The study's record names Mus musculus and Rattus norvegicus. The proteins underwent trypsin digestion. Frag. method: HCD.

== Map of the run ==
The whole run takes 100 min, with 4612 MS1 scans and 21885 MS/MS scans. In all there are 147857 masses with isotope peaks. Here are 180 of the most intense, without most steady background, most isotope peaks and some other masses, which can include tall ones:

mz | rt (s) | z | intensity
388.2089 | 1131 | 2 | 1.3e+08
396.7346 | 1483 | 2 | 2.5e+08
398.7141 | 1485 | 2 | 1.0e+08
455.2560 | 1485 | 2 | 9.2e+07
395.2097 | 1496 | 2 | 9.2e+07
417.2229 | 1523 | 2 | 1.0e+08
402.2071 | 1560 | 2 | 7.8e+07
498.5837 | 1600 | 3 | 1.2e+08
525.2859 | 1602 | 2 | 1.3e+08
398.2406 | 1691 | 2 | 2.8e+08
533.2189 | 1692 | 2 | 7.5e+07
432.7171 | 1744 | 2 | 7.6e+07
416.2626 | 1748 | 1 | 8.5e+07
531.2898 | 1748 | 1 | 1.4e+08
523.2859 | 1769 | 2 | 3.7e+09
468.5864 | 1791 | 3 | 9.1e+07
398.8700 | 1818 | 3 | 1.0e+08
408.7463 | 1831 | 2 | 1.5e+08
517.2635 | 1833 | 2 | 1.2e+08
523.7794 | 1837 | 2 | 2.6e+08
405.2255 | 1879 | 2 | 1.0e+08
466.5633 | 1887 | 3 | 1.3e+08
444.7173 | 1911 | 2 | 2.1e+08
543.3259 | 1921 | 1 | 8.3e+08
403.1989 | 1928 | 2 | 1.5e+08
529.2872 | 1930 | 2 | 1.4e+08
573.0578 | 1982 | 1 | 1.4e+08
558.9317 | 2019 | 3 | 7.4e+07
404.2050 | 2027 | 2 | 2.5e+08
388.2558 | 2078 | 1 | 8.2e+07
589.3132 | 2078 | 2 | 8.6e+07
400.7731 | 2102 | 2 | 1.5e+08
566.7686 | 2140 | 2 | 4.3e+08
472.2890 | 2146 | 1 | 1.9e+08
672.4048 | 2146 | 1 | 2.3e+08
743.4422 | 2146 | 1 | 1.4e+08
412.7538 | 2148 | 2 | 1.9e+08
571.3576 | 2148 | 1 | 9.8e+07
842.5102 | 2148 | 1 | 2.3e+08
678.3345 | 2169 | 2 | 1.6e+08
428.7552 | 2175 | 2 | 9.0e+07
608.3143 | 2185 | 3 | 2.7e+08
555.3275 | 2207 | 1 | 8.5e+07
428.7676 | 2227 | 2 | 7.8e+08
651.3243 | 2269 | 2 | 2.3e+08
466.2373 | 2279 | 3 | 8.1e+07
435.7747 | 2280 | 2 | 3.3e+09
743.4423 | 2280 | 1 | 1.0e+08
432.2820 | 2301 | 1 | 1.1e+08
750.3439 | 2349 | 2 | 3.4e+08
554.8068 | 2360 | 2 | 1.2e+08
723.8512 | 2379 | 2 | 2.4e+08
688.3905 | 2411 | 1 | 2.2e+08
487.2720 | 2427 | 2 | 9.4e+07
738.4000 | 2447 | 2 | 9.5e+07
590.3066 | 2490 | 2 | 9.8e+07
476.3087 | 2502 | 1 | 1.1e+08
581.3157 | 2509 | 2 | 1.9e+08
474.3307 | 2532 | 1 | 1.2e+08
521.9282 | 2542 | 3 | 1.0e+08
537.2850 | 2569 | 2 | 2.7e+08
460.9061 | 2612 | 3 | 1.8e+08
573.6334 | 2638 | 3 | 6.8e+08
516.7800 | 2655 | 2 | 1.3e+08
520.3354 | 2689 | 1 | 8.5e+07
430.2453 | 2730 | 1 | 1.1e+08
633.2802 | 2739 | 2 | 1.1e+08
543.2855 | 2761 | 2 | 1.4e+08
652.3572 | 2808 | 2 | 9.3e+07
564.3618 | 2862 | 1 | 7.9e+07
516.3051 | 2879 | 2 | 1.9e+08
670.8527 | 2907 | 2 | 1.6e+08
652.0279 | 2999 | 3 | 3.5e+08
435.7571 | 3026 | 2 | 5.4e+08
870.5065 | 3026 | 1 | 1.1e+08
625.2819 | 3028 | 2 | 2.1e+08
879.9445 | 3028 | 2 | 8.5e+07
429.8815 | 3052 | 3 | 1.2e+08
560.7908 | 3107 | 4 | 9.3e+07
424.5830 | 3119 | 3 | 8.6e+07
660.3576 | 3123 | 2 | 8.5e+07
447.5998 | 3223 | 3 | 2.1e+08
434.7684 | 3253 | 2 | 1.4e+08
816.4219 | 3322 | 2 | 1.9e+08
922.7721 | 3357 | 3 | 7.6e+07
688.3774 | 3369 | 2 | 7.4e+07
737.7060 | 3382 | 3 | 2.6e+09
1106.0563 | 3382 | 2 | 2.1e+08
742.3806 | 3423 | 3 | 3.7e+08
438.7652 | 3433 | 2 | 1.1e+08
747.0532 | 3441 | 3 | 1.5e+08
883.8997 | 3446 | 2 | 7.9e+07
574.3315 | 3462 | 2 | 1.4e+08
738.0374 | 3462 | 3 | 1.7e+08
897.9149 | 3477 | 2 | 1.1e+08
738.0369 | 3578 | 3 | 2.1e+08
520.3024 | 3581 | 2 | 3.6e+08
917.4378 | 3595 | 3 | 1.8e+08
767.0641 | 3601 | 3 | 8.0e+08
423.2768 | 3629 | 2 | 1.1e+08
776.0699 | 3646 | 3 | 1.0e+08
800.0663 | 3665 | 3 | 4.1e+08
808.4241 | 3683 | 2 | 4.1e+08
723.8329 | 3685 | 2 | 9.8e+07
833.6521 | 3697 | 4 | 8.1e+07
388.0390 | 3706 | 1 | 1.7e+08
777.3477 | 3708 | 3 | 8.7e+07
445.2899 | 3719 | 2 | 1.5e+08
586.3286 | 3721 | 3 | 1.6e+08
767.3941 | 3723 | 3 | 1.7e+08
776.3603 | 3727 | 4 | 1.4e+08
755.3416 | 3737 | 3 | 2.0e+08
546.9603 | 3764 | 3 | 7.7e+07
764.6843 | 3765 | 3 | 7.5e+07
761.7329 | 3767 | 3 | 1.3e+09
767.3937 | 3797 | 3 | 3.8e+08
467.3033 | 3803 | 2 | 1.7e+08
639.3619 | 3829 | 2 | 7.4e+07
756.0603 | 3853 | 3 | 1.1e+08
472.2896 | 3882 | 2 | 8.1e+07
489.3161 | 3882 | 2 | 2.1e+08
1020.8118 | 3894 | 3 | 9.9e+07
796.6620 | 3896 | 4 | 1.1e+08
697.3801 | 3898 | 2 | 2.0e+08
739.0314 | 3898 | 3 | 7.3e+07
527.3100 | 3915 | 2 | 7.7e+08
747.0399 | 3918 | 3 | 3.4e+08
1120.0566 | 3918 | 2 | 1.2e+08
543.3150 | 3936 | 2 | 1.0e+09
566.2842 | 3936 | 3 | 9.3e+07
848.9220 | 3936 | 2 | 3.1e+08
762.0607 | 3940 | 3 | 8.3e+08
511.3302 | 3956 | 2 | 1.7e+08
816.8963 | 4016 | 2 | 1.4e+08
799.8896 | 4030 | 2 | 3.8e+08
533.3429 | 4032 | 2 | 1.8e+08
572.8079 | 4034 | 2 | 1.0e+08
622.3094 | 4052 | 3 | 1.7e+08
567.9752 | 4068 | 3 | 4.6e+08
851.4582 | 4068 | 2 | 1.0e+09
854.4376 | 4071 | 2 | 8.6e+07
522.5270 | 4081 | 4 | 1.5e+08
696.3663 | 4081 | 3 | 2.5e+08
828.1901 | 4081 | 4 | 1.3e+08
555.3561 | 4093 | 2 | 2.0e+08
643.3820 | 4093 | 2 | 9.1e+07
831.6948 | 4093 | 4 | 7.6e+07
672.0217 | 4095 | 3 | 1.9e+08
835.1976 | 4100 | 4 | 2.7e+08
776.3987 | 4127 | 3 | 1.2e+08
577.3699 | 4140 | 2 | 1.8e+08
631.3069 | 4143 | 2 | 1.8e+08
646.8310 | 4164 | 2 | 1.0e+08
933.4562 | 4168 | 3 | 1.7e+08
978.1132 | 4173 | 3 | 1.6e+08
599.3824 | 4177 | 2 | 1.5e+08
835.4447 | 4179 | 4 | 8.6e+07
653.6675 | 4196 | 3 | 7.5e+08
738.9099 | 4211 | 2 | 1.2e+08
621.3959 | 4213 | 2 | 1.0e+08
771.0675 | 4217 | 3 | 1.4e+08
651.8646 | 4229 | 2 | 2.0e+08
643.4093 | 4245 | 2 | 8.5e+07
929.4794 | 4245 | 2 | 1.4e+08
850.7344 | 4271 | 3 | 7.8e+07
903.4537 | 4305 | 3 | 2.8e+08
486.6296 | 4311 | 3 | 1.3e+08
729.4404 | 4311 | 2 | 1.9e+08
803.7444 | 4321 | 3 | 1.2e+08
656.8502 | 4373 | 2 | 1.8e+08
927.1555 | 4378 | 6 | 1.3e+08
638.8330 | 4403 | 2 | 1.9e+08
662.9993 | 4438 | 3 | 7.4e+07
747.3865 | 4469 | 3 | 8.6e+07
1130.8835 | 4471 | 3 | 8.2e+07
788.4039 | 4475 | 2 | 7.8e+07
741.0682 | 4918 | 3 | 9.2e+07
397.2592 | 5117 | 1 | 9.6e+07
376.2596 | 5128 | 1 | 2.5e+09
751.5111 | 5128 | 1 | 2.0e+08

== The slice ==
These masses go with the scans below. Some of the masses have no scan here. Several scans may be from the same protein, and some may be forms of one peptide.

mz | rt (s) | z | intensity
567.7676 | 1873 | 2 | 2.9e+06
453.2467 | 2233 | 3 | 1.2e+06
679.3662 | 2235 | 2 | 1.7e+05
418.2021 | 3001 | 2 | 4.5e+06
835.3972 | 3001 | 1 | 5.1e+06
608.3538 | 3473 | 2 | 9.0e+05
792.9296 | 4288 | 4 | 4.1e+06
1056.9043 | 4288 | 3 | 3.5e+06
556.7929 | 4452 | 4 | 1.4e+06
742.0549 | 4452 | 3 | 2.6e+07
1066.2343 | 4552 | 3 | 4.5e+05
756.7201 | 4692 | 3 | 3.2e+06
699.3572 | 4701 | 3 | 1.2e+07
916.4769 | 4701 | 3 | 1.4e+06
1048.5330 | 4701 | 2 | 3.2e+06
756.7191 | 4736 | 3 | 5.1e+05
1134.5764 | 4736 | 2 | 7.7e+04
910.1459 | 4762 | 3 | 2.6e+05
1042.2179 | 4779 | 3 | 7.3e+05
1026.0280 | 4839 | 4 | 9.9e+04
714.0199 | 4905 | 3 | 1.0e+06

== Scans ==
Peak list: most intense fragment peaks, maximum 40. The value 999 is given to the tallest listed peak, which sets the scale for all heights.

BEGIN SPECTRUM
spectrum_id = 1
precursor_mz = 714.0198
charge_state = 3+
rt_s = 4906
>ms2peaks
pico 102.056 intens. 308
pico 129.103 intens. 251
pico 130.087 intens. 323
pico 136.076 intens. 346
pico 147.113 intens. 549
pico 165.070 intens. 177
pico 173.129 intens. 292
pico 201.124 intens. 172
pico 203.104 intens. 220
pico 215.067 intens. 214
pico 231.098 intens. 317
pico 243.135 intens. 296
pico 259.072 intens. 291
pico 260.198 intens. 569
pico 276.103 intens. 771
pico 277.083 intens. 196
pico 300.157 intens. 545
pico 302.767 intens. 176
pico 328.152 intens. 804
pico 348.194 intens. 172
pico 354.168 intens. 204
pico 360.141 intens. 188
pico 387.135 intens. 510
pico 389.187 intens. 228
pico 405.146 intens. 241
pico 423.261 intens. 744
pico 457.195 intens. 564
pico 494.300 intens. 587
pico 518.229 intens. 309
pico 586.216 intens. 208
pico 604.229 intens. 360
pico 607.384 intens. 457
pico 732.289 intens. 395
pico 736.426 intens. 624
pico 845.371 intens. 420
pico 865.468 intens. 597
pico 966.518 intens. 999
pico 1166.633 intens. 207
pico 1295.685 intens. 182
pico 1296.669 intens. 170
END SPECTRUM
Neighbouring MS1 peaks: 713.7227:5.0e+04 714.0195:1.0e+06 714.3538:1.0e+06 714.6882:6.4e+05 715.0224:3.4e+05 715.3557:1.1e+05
Peak identities:
mz,ion
102.056,imm E
129.103,y1-H2O+
130.087,y1-NH3+
136.076,imm Y
147.113,y1+
173.129,int SL-CO
201.124,int SL
203.104,int TE-CO
215.067,b2+
231.098,int TE
243.135,int LE
260.198,y2+
276.103,int M(+15.99)Q
300.157,a3+
328.152,b3+
348.194,int LAY
360.141,int TEE
387.135,int EM(+15.99)Q-H2O
389.187,int M(+15.99)QI
405.146,int EM(+15.99)Q
423.261,y3+
457.195,b4+
494.300,y4+
518.229,int LEM(+15.99)Q
586.216,b5-H2O+
604.229,b5+
607.384,y5+
732.289,b6+
736.426,y6+
845.371,b7+
865.468,y7+
966.518,y8+
1166.633,y10+
1295.685,y11+
Match: (+27.99)-ADLEM(+15.99)QIESLTEELAYLK (confidence 0.90)
Source protein: Keratin, type I cytoskeletal 10 (KRT10, P13645, Homo sapiens) (or a close relative), a common contaminant

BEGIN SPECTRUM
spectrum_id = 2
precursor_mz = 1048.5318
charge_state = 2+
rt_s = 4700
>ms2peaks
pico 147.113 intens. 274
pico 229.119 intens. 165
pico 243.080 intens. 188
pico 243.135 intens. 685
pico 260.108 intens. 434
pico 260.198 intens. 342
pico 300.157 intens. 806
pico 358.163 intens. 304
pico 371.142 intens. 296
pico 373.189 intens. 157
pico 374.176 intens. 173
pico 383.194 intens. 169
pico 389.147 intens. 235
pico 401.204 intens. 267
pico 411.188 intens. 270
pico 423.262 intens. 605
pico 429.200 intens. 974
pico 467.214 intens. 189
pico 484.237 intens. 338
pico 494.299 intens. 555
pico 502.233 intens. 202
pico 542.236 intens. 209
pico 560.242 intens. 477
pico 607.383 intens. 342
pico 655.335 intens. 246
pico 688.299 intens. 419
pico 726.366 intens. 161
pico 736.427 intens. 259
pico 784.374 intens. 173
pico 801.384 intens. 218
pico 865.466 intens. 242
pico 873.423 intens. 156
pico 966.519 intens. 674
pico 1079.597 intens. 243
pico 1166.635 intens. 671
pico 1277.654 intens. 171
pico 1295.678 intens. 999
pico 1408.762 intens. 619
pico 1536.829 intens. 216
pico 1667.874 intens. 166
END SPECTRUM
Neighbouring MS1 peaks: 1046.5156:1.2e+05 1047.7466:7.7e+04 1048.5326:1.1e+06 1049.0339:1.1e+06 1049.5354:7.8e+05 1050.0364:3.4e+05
Relative to scan 1, this peptide measures about 43.99 Da lighter. Shared peaks include scan 1's y3+, y4+, y5+, y6+, y7+, y8+, y10+ and y11+. Shifted by that mass: that scan's b5+ to 560.242, b6+ to 688.299, b7+ to 801.384.
Peak identities:
mz,ion
147.113,y1+
229.119,int DL
243.135,int LE
260.108,int MQ
260.198,y2+
300.157,b3+
358.163,int DLE
373.189,int MQI
374.176,int LEM
401.204,a4+
411.188,b4-H2O+
423.262,y3+
429.200,b4+
494.299,y4+
502.233,int LEMQ
560.242,b5+
607.383,y5+
688.299,b6+
736.427,y6+
801.384,b7+
865.466,y7+
966.519,y8+
1079.597,y9+
1166.635,y10+
1295.678,y11+
1408.762,y12+
1536.829,y13+
1667.874,y14+
Match: ADLEMQIESLTEELAYLK (confidence 0.99)
Source protein: Keratin, type I cytoskeletal 10 (KRT10, P13645, Homo sapiens) (or a close relative), a common contaminant

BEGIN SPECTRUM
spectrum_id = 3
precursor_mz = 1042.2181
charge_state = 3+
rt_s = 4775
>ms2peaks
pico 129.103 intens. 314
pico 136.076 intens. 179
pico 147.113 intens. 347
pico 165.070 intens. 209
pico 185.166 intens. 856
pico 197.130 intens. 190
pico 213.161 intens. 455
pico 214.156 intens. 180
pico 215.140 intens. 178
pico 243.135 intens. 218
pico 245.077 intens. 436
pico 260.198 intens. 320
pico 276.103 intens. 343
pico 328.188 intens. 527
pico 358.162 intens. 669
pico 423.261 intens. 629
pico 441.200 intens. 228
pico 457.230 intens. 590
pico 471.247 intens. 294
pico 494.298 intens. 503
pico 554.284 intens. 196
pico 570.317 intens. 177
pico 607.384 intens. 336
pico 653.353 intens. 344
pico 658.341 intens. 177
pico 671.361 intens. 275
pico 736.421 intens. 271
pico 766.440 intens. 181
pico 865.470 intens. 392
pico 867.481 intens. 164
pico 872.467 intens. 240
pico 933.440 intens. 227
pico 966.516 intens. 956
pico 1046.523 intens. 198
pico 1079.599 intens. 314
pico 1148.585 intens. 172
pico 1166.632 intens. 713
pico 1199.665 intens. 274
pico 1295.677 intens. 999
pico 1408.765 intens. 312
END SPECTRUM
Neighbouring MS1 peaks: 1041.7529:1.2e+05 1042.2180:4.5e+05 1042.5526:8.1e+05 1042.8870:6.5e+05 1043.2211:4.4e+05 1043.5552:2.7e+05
Against scan 1, the neutral mass is about 984.59 Da heavier. Shared peaks include that scan's y3+, y4+, y5+, y6+, y7+, y8+, y10+ and y11+. Shifted by that mass: that scan's b2+ to 1199.665 (b11+ here).
Peak identities:
mz,ion
129.103,y1-H2O+
136.076,imm Y
147.113,y1+
185.166,a2+
197.130,int LT-H2O
213.161,b2+
215.140,int LT
243.135,int EL
245.077,int DE
260.198,y2+
276.103,int M(+15.99)Q
328.188,b3+
358.162,int LDE
423.261,y3+
457.230,b4+
471.247,int LDEL
494.298,y4+
570.317,b5+
607.384,y5+
653.353,b6-H2O+
671.361,b6+
736.421,y6+
766.440,b7-H2O+
865.470,y7+
867.481,b8-H2O+
966.516,y8+
1079.599,y9+
1166.632,y10+
1199.665,b11+
1295.677,y11+
1408.765,y12+
Match: VLDELTLTKADLEM(+15.99)QIESLTEELAYLK (confidence 0.99)
Source protein: Keratin, type I cytoskeletal 10 (KRT10, P13645, Homo sapiens) (or a close relative), a common contaminant

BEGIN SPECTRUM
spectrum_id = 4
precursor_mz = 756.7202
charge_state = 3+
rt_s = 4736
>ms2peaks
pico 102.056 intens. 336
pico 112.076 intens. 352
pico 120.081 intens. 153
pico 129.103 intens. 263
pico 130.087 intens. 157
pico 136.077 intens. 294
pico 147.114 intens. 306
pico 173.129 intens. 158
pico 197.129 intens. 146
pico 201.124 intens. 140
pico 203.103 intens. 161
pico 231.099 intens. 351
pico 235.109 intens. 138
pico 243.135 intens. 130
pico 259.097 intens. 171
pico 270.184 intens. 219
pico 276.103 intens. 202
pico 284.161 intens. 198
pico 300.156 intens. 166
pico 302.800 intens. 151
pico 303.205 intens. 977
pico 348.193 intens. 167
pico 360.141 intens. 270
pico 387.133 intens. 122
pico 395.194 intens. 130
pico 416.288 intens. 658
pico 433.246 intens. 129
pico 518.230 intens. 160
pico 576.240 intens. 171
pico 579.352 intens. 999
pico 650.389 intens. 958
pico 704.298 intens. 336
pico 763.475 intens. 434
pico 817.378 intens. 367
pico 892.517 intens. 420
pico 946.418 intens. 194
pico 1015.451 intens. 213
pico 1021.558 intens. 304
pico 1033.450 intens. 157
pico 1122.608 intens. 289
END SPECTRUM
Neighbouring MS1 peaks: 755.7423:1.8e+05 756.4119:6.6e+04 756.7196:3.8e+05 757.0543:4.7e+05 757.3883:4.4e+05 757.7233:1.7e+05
Peak identities:
mz,ion
102.056,imm E
129.103,y1-H2O+
130.087,y1-NH3+
136.077,imm Y
147.114,y1+
173.129,int SL-CO
201.124,int SL
203.103,int TE-CO
231.099,int TE
235.109,int AY
243.135,int LE
270.184,int LK(+27.99)
276.103,int M(+15.99)Q
300.156,b3+
303.205,y2+
348.193,int LAY
360.141,int TEE
416.288,y3+
433.246,int YLK(+27.99)
518.230,int LEM(+15.99)Q
576.240,b5+
579.352,y4+
650.389,y5+
704.298,b6+
763.475,y6+
817.378,b7+
892.517,y7+
946.418,b8+
1015.451,b9-H2O+
1021.558,y8+
1033.450,b9+
1122.608,y9+
Match: ADLEM(+15.99)QIESLTEELAYLK(+27.99)K (confidence 0.90)
Source protein: Keratin, type I cytoskeletal 10 (KRT10, P13645, Homo sapiens) (or a close relative), a common contaminant

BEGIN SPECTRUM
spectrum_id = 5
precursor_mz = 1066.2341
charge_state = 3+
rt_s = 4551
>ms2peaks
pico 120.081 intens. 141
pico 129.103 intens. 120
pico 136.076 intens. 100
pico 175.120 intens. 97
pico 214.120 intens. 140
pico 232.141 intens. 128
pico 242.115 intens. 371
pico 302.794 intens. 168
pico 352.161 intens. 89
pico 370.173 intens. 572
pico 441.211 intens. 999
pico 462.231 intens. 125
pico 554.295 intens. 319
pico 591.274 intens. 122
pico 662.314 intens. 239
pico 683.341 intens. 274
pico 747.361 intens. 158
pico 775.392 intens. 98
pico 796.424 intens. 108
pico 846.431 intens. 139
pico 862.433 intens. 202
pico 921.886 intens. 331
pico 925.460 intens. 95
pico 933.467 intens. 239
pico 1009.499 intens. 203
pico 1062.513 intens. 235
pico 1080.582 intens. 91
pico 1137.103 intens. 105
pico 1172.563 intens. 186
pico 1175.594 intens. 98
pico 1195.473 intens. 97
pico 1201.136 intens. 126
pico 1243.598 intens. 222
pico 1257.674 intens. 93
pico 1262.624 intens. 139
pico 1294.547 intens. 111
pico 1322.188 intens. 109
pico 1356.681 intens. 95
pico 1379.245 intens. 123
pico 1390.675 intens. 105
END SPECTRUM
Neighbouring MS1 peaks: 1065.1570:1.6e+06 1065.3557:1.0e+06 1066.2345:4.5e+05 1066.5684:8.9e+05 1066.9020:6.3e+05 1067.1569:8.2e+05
Peak identities:
mz,ion
175.120,y1+
214.120,a2+
232.141,y2+
242.115,b2+
352.161,b3-H2O+
370.173,b3+
441.211,b4+
462.231,y4+
554.295,b5+
591.274,y5+
662.314,y6+
683.341,b6+
775.392,y7+
796.424,b7+
862.433,y8+
925.460,b8+
933.467,y9+
1062.513,y10+
1175.594,y11+
1201.136,y22++
1257.674,y23++
1262.624,y12+
1322.188,y24++
1390.675,y13+
Match: (+27.99)-NVQALEIELQSQLALKQSLEASLAETEGR (confidence 0.90)
Source protein: Keratin, type I cytoskeletal 10 (KRT10, P13645, Homo sapiens) (or a close relative), a common contaminant

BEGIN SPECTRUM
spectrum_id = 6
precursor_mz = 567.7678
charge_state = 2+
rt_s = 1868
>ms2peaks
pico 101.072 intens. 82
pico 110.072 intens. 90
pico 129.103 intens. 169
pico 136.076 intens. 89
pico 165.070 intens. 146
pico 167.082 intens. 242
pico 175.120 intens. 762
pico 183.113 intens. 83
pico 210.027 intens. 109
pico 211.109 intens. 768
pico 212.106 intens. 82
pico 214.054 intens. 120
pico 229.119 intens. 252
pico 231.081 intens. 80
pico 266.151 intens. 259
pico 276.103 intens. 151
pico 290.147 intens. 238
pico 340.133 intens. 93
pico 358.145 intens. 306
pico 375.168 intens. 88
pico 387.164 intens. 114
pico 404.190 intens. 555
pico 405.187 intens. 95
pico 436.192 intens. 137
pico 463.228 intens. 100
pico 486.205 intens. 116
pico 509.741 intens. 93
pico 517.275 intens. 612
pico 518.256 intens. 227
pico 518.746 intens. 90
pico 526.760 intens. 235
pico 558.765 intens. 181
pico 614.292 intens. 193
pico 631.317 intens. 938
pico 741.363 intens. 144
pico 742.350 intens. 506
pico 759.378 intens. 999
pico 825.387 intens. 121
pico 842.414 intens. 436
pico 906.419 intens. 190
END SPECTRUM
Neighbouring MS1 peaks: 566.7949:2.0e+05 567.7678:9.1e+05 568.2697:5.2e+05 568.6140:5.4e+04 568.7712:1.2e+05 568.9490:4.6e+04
Peak identities:
mz,ion
101.072,imm Q
175.120,y1+
211.109,b2-H2O+
229.119,b2+
276.103,int M(+15.99)Q
290.147,y2+
358.145,b3-H2O+
387.164,y3-NH3+
404.190,y3+
486.205,b4-H2O+
517.275,y4+
558.765,precursor-H2O++
614.292,y5-NH3+
631.317,y5+
741.363,y6-H2O+
742.350,y6-NH3+
759.378,y6+
842.414,y7-CH4SO+
906.419,y7+
Match: (+27.99)-VTM(+15.99)QNLNDR (confidence 0.90)
Source protein: Keratin, type I cytoskeletal 10 (KRT10, P13645, Homo sapiens) (or a close relative), a common contaminant

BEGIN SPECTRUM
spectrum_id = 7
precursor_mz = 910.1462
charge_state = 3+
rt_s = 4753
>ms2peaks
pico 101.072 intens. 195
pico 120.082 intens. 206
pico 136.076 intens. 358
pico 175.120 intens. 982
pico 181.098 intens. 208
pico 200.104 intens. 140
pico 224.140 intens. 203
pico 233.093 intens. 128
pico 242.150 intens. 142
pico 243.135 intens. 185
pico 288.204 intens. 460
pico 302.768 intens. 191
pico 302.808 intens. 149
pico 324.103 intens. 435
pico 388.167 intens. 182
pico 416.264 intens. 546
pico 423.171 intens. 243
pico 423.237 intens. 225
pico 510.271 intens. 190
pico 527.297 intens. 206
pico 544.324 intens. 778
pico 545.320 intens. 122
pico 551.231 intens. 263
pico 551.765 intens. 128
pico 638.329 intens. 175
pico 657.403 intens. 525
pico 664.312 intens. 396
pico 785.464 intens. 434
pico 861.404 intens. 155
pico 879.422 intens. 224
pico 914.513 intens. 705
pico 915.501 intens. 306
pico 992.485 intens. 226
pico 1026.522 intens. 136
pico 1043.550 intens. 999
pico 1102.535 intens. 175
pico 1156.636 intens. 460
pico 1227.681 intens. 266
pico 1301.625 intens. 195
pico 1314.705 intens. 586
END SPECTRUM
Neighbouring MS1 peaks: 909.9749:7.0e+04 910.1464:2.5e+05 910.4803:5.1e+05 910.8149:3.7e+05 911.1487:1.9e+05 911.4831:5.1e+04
Peak identities:
mz,ion
101.072,imm Q
136.076,imm Y
175.120,y1+
200.104,int QA
242.150,int QL
243.135,int LE
288.204,y2+
324.103,b2+
388.167,int C(+57.02)VQ
416.264,y3+
423.171,b3+
527.297,y4-NH3+
544.324,y4+
551.231,b4+
657.403,y5+
664.312,b5+
785.464,y6+
861.404,b7+
914.513,y7+
1026.522,y8-NH3+
1043.550,y8+
1102.535,b9+
1156.636,y9+
1227.681,y10+
1301.625,b11+
1314.705,y11+
Match: YC(+57.02)VQLS(-18.01)QIQAQISALEEQLQQIR (confidence 0.75)
Source protein: Keratin, type I cytoskeletal 10 (KRT10, P13645, Homo sapiens) (or a close relative), a common contaminant, if the peptide is right

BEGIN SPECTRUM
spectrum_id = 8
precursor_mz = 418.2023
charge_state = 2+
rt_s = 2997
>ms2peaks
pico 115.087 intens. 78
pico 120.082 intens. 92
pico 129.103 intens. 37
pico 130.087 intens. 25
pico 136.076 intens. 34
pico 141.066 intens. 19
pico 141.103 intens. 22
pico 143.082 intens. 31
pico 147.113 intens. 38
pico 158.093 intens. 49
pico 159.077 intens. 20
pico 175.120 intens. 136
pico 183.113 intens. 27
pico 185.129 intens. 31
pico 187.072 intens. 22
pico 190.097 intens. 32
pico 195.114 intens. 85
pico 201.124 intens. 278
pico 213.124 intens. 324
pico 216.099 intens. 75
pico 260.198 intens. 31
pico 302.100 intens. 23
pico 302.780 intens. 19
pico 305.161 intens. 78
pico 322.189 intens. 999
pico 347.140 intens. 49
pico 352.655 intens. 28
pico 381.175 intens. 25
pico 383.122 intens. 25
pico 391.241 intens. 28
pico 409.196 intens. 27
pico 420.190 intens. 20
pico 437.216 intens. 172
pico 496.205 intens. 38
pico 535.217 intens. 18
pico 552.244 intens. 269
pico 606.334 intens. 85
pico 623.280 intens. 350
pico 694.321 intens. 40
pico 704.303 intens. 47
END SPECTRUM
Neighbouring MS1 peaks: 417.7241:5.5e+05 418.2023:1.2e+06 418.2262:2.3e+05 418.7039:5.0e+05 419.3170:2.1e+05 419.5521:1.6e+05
Peak identities:
mz,ion
115.087,int AA-CO
120.082,imm F
143.082,int AA
158.093,y1-NH3+
159.077,int AD-CO
175.120,y1+
185.129,a2+
187.072,int AD
195.114,b2-H2O+
213.124,b2+
302.100,int ADD
305.161,y2-NH3+
322.189,y2+
381.175,b4-H2O+
409.196,precursor-H2O++
420.190,y3-NH3+
437.216,y3+
496.205,b5-H2O+
535.217,y4-NH3+
552.244,y4+
623.280,y5+
694.321,y6+
Match: (+27.99)-LAADDFR (confidence 0.85)
Source protein: Keratin, type I cytoskeletal 10 (KRT10, P13645, Homo sapiens) (or a close relative), a common contaminant

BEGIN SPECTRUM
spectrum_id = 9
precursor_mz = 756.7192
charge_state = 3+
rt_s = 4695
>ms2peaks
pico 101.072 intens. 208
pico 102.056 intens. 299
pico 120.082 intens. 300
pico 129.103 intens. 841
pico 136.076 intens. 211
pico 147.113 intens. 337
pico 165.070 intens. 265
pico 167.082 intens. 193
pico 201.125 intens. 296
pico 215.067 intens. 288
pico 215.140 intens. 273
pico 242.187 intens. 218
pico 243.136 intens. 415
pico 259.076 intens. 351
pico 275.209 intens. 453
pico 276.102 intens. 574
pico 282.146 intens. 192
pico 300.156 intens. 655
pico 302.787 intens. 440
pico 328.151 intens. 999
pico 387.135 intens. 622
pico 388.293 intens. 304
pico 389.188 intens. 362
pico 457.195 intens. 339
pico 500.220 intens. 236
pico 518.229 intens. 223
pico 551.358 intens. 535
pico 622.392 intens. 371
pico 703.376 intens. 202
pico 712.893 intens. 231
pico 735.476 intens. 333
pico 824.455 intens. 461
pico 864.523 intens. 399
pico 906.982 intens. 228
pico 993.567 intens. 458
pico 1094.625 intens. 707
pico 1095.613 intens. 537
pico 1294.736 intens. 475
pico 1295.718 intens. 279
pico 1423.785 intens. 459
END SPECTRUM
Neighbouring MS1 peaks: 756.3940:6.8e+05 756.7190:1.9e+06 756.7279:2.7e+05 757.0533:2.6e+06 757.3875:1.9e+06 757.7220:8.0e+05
Relative to scan 1, this peptide measures about 128.10 Da heavier. Recurring here: scan 1's b2+, b3+, b4+ and y1+. Moved by the same mass: that scan's y2+ to 388.293 (y3+ here), y3+ to 551.358 (y4+ here), y4+ to 622.392 (y5+ here), y5+ to 735.476 (y6+ here), y6+ to 864.523 (y7+ here).
Peak identities:
mz,ion
101.072,imm Q
102.056,imm E
129.103,y1-H2O+
136.076,imm Y
147.113,y1+
201.125,int SL
215.067,b2+
215.140,int LT
242.187,int LK
243.136,int LE
275.209,y2+
276.102,int M(+15.99)Q
300.156,a3+
328.151,b3+
388.293,y3+
389.188,int M(+15.99)QI
457.195,b4+
518.229,int LEM(+15.99)Q
551.358,y4+
622.392,y5+
703.376,y12-H2O++
735.476,y6+
824.455,y14-NH3++
864.523,y7+
993.567,y8+
1094.625,y9+
1294.736,y11+
1423.785,y12+
Match: (+27.99)-ADLEM(+15.99)QIESLTEELAYLKK (confidence 0.85)
Source protein: Keratin, type I cytoskeletal 10 (KRT10, P13645, Homo sapiens) (or a close relative), a common contaminant

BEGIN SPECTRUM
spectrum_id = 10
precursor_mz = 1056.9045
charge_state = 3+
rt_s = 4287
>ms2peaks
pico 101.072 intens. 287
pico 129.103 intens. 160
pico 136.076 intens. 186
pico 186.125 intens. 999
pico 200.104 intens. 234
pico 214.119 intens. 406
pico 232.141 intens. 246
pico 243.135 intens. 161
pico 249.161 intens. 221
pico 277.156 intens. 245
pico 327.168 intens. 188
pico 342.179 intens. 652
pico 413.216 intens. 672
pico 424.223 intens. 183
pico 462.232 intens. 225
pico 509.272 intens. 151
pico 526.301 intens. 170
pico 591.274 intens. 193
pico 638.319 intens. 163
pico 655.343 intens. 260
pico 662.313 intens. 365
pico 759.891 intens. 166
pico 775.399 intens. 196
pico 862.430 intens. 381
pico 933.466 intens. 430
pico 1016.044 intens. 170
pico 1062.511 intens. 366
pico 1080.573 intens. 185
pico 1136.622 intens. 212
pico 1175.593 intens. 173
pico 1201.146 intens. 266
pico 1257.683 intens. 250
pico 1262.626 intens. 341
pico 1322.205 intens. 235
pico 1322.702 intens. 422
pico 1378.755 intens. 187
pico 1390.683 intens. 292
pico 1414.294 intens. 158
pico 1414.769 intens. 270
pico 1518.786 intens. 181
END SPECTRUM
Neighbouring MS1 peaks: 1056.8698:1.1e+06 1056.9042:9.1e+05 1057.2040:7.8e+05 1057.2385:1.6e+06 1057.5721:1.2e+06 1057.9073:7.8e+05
Against scan 5, the neutral mass is about 27.99 Da lighter. Shared peaks include scan 5's y9+, y10+, y11+, y12+, y13+, y22++, y23++ and y24++. Shifted by that mass: that scan's b2+ to 214.119, b3+ to 342.179, b4+ to 413.216, b5+ to 526.301, b6+ to 655.343.
Peak identities:
mz,ion
101.072,imm Q
186.125,a2+
200.104,int QA
214.119,b2+
232.141,y2+
243.135,int LE
342.179,b3+
413.216,b4+
462.232,y4+
509.272,b5-NH3+
526.301,b5+
591.274,y5+
638.319,b6-NH3+
655.343,b6+
662.313,y6+
759.891,y14++
775.399,y7+
862.430,y8+
933.466,y9+
1016.044,y19++
1062.511,y10+
1136.622,y21++
1175.593,y11+
1201.146,y22++
1257.683,y23++
1262.626,y12+
1322.205,y24++
1322.702,y24++ M+1
1378.755,y25++
1390.683,y13+
1518.786,y14+
Match: NVQALEIELQSQLALKQSLEASLAETEGR (confidence 0.99)
Source protein: Keratin, type I cytoskeletal 10 (KRT10, P13645, Homo sapiens) (or a close relative), a common contaminant

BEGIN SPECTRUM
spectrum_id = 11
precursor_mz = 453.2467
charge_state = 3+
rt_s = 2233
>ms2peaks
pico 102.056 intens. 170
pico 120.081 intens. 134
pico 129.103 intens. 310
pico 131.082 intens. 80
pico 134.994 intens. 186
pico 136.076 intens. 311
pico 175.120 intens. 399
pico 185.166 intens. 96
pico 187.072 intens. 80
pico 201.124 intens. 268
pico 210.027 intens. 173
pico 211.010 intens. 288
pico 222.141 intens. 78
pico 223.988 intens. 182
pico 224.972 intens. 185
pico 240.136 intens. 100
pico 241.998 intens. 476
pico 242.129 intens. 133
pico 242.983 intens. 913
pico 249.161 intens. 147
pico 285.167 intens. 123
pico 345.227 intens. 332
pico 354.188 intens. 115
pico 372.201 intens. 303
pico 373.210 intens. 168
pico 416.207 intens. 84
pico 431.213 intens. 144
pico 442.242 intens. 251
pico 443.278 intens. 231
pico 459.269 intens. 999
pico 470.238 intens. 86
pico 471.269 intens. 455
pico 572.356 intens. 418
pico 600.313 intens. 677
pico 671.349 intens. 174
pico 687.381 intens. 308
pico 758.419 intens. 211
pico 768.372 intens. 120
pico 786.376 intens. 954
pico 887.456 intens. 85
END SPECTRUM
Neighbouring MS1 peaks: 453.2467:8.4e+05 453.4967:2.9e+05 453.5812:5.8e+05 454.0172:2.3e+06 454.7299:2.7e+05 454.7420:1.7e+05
Peak identities:
mz,ion
102.056,imm E
175.120,y1+
187.072,int AD
285.167,b2+
345.227,y3+
354.188,b3-H2O+
372.201,b3+
442.242,y4-NH3+
443.278,a4+
459.269,y4+
471.269,b4+
572.356,y5+
600.313,b5+
671.349,b6+
687.381,y6+
758.419,y7+
768.372,b7-H2O+
786.376,b7+
887.456,y8+
Match: RQSVEADINGLR (confidence 0.99)
Source protein: Keratin, type I cytoskeletal 10 (KRT10, P13645, Homo sapiens) (or a close relative), a common contaminant

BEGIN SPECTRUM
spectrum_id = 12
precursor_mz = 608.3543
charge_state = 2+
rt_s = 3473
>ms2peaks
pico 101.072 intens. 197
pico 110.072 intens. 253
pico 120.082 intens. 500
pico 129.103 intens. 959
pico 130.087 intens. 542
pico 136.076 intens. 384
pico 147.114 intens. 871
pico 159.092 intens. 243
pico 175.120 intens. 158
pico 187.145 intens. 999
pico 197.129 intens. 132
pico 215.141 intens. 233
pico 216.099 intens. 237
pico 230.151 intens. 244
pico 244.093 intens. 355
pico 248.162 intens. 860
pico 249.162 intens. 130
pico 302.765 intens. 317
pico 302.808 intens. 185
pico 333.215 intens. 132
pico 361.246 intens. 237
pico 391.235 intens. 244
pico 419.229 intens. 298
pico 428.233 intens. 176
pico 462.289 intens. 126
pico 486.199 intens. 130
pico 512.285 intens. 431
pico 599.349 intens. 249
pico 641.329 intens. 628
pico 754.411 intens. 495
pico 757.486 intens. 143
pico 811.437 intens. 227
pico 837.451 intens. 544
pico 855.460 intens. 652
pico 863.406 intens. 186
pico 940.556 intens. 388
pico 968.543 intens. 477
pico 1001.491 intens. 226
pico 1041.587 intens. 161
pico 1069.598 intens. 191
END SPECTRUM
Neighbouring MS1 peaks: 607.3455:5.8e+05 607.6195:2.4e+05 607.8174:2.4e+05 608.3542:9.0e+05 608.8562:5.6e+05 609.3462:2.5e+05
Peak identities:
mz,ion
129.103,y1-H2O+
130.087,y1-NH3+
147.114,y1+
187.145,int LT-CO
197.129,int LT-H2O
215.141,int LT
230.151,y2-H2O+
248.162,y2+
361.246,y3+
419.229,b7-H2O++
428.233,b7++
512.285,b4+
599.349,precursor-H2O++
641.329,b5+
754.411,b6+
837.451,b7-H2O+
855.460,b7+
940.556,a8+
968.543,b8+
1069.598,b9+
Match: (+27.99)-RVLDELTLTK (confidence 0.70)
Source protein: Keratin, type I cytoskeletal 10 (KRT10, P13645, Homo sapiens) (or a close relative), a common contaminant, if the peptide is right

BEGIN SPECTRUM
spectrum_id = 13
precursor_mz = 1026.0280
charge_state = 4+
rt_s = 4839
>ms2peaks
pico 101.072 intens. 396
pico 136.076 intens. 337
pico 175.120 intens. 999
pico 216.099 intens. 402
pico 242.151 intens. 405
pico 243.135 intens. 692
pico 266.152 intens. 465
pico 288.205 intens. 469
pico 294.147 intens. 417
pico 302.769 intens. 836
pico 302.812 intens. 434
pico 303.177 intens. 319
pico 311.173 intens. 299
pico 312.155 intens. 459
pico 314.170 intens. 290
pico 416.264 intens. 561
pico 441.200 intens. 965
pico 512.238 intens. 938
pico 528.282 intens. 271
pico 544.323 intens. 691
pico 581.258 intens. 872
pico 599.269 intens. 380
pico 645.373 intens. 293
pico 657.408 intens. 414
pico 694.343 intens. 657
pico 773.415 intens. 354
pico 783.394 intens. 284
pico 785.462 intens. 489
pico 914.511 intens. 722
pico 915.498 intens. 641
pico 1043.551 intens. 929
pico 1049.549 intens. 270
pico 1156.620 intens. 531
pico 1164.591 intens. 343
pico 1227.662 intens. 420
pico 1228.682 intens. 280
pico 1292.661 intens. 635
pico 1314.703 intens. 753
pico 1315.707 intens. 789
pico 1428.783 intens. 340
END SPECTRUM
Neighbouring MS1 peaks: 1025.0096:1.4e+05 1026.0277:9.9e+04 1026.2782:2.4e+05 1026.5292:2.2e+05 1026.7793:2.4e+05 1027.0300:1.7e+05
Peak identities:
mz,ion
101.072,imm Q
136.076,imm Y
175.120,y1+
216.099,int SQ
242.151,int QL
243.135,int LE
288.205,y2+
294.147,b3-H2O+
312.155,b3+
314.170,int LEA
416.264,y3+
441.200,b4+
512.238,b5+
544.323,y4+
581.258,b6-H2O+
599.269,b6+
657.408,y5+
694.343,b7-H2O+
783.394,b8+
785.462,y6+
914.511,y7+
1043.551,y8+
1227.662,y10+
1314.703,y11+
1315.707,y11+ M+1
Match: (-17.03)-QSLEASLAETEGRYC(+57.02)VQLSQIQAQISALEEQLQQIR (confidence 0.90)
Source protein: Keratin, type I cytoskeletal 10 (KRT10, P13645, Homo sapiens) (or a close relative), a common contaminant

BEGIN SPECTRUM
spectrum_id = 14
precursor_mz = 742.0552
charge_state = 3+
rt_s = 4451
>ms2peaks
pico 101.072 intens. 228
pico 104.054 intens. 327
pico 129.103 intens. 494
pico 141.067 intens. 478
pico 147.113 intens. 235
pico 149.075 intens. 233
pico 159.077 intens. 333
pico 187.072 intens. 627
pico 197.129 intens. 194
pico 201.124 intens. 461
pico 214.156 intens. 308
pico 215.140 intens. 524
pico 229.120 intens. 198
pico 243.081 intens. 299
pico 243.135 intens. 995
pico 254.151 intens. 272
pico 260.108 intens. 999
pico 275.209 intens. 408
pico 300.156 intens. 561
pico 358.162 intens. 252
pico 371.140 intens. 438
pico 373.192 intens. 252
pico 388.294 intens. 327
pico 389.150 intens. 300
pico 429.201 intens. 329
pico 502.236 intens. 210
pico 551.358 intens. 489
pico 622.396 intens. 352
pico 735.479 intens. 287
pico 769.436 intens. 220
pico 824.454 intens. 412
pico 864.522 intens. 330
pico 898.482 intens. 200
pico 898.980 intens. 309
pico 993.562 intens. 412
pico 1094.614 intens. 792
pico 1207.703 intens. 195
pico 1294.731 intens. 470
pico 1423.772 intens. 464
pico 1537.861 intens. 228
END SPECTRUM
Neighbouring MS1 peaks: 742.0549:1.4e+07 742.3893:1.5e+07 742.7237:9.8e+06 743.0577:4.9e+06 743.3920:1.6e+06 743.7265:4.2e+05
Compared with scan 2, this peptide measures about 128.09 Da heavier. Recurring here: that scan's b3+, b4+ and y1+. Moved by the same mass: that scan's y2+ to 388.294 (y3+ here), y3+ to 551.358 (y4+ here), y4+ to 622.396 (y5+ here), y5+ to 735.479 (y6+ here), y6+ to 864.522 (y7+ here).
Peak identities:
mz,ion
101.072,imm Q
104.054,imm M
129.103,y1-H2O+
147.113,y1+
159.077,a2+
187.072,b2+
197.129,int LT-H2O
201.124,int SL
215.140,int LT
229.120,int DL
243.135,int LE
260.108,int MQ
275.209,y2+
300.156,b3+
358.162,int DLE
371.140,int EMQ-H2O
373.192,int MQI
388.294,y3+
389.150,int EMQ
429.201,b4+
502.236,int LEMQ
551.358,y4+
622.396,y5+
735.479,y6+
824.454,y14-NH3++
864.522,y7+
898.482,y15++
898.980,y15++ M+1
993.562,y8+
1094.614,y9+
1207.703,y10+
1294.731,y11+
1423.772,y12+
Match: ADLEMQIESLTEELAYLKK (confidence 0.99)
Source protein: Keratin, type I cytoskeletal 10 (KRT10, P13645, Homo sapiens) (or a close relative), a common contaminant

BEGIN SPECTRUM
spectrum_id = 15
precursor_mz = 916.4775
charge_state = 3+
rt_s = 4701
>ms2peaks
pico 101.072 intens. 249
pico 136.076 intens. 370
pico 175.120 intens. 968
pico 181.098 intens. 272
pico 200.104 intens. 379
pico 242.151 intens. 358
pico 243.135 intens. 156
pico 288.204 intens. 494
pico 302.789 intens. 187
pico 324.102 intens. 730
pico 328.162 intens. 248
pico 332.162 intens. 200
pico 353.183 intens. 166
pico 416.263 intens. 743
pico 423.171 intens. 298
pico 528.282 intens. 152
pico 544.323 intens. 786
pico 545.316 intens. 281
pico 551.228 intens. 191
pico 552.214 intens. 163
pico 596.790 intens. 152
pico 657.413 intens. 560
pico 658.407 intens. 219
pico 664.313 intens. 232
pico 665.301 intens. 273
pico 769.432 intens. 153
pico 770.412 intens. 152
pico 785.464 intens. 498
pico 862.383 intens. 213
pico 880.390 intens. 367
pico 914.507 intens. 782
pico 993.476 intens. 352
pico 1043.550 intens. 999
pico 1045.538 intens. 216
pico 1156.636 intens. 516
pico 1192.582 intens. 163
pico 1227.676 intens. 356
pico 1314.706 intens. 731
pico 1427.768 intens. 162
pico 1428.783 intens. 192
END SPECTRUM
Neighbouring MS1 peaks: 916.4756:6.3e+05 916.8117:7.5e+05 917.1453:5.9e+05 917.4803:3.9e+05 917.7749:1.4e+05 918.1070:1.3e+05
Relative to scan 13, the neutral mass is about 1353.67 Da lighter. Recurring here: scan 13's y3+, y4+, y5+, y6+, y7+, y8+, y10+ and y11+.
Peak identities:
mz,ion
101.072,imm Q
136.076,imm Y
175.120,y1+
200.104,int QA
242.151,int QI
243.135,int Q(+0.98)L
288.204,y2+
324.102,b2+
328.162,int QAQ
416.263,y3+
423.171,b3+
544.323,y4+
552.214,b4+
657.413,y5+
665.301,b5+
785.464,y6+
862.383,b7-H2O+
880.390,b7+
914.507,y7+
993.476,b8+
1043.550,y8+
1156.636,y9+
1192.582,b10+
1227.676,y10+
1314.706,y11+
Match: YC(+57.02)VQ(+0.98)LSQIQAQISALEEQLQQIR (confidence 0.55); or YC(+57.02)VQLSQ(+0.98)IQAQISALEEQLQQIR (confidence 0.40)
Source protein: Keratin, type I cytoskeletal 10 (KRT10, P13645, Homo sapiens) (or a close relative), a common contaminant

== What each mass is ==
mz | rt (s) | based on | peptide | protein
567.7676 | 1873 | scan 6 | (+27.99)-VTM(+15.99)QNLNDR | KRT10 of Homo sapiens (or a close relative), a contaminant
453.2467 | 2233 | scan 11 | RQSVEADINGLR | KRT10 of Homo sapiens (or a close relative), a contaminant
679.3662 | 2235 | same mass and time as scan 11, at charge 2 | RQSVEADINGLR | KRT10 of Homo sapiens (or a close relative), a contaminant
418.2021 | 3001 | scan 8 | (+27.99)-LAADDFR | KRT10 of Homo sapiens (or a close relative), a contaminant
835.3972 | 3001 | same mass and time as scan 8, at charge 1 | (+27.99)-LAADDFR | KRT10 of Homo sapiens (or a close relative), a contaminant
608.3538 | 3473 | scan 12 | (+27.99)-RVLDELTLTK (uncertain) | KRT10 of Homo sapiens (or a close relative), a contaminant, if the peptide is right
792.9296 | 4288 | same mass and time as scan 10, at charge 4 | NVQALEIELQSQLALKQSLEASLAETEGR | KRT10 of Homo sapiens (or a close relative), a contaminant
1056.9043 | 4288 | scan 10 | NVQALEIELQSQLALKQSLEASLAETEGR | KRT10 of Homo sapiens (or a close relative), a contaminant
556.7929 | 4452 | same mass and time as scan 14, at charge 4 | ADLEMQIESLTEELAYLKK | KRT10 of Homo sapiens (or a close relative), a contaminant
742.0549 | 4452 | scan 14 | ADLEMQIESLTEELAYLKK | KRT10 of Homo sapiens (or a close relative), a contaminant
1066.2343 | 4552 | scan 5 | (+27.99)-NVQALEIELQSQLALKQSLEASLAETEGR | KRT10 of Homo sapiens (or a close relative), a contaminant
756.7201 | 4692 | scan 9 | (+27.99)-ADLEM(+15.99)QIESLTEELAYLKK | KRT10 of Homo sapiens (or a close relative), a contaminant
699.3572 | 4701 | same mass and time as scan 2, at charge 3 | ADLEMQIESLTEELAYLK | KRT10 of Homo sapiens (or a close relative), a contaminant
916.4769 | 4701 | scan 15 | YC(+57.02)VQ(+0.98)LSQIQAQISALEEQLQQIR (site uncertain) | KRT10 of Homo sapiens (or a close relative), a contaminant
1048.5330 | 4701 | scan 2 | ADLEMQIESLTEELAYLK | KRT10 of Homo sapiens (or a close relative), a contaminant
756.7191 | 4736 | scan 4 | ADLEM(+15.99)QIESLTEELAYLK(+27.99)K | KRT10 of Homo sapiens (or a close relative), a contaminant
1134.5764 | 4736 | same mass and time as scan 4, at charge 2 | ADLEM(+15.99)QIESLTEELAYLK(+27.99)K | KRT10 of Homo sapiens (or a close relative), a contaminant
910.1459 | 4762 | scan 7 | YC(+57.02)VQLS(-18.01)QIQAQISALEEQLQQIR (uncertain) | KRT10 of Homo sapiens (or a close relative), a contaminant, if the peptide is right
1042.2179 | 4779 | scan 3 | VLDELTLTKADLEM(+15.99)QIESLTEELAYLK | KRT10 of Homo sapiens (or a close relative), a contaminant
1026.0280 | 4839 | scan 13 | (-17.03)-QSLEASLAETEGRYC(+57.02)VQLSQIQAQISALEEQLQQIR | KRT10 of Homo sapiens (or a close relative), a contaminant
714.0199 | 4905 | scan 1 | (+27.99)-ADLEM(+15.99)QIESLTEELAYLK | KRT10 of Homo sapiens (or a close relative), a contaminant

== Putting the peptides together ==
- Scans 1, 2, 3, 4, 5, 6, 8, 9, 10, 11, 13, 14 and 15: 9 peptides of Keratin, type I cytoskeletal 10 (KRT10, P13645, Homo sapiens), a common contaminant. These scans cover residues 148-156, 229-235, 245-256, 258-285 and 371-422 of its 584 residues. 3 of the peptides could also come from a close relative. Scans 7 and 12 may belong here too.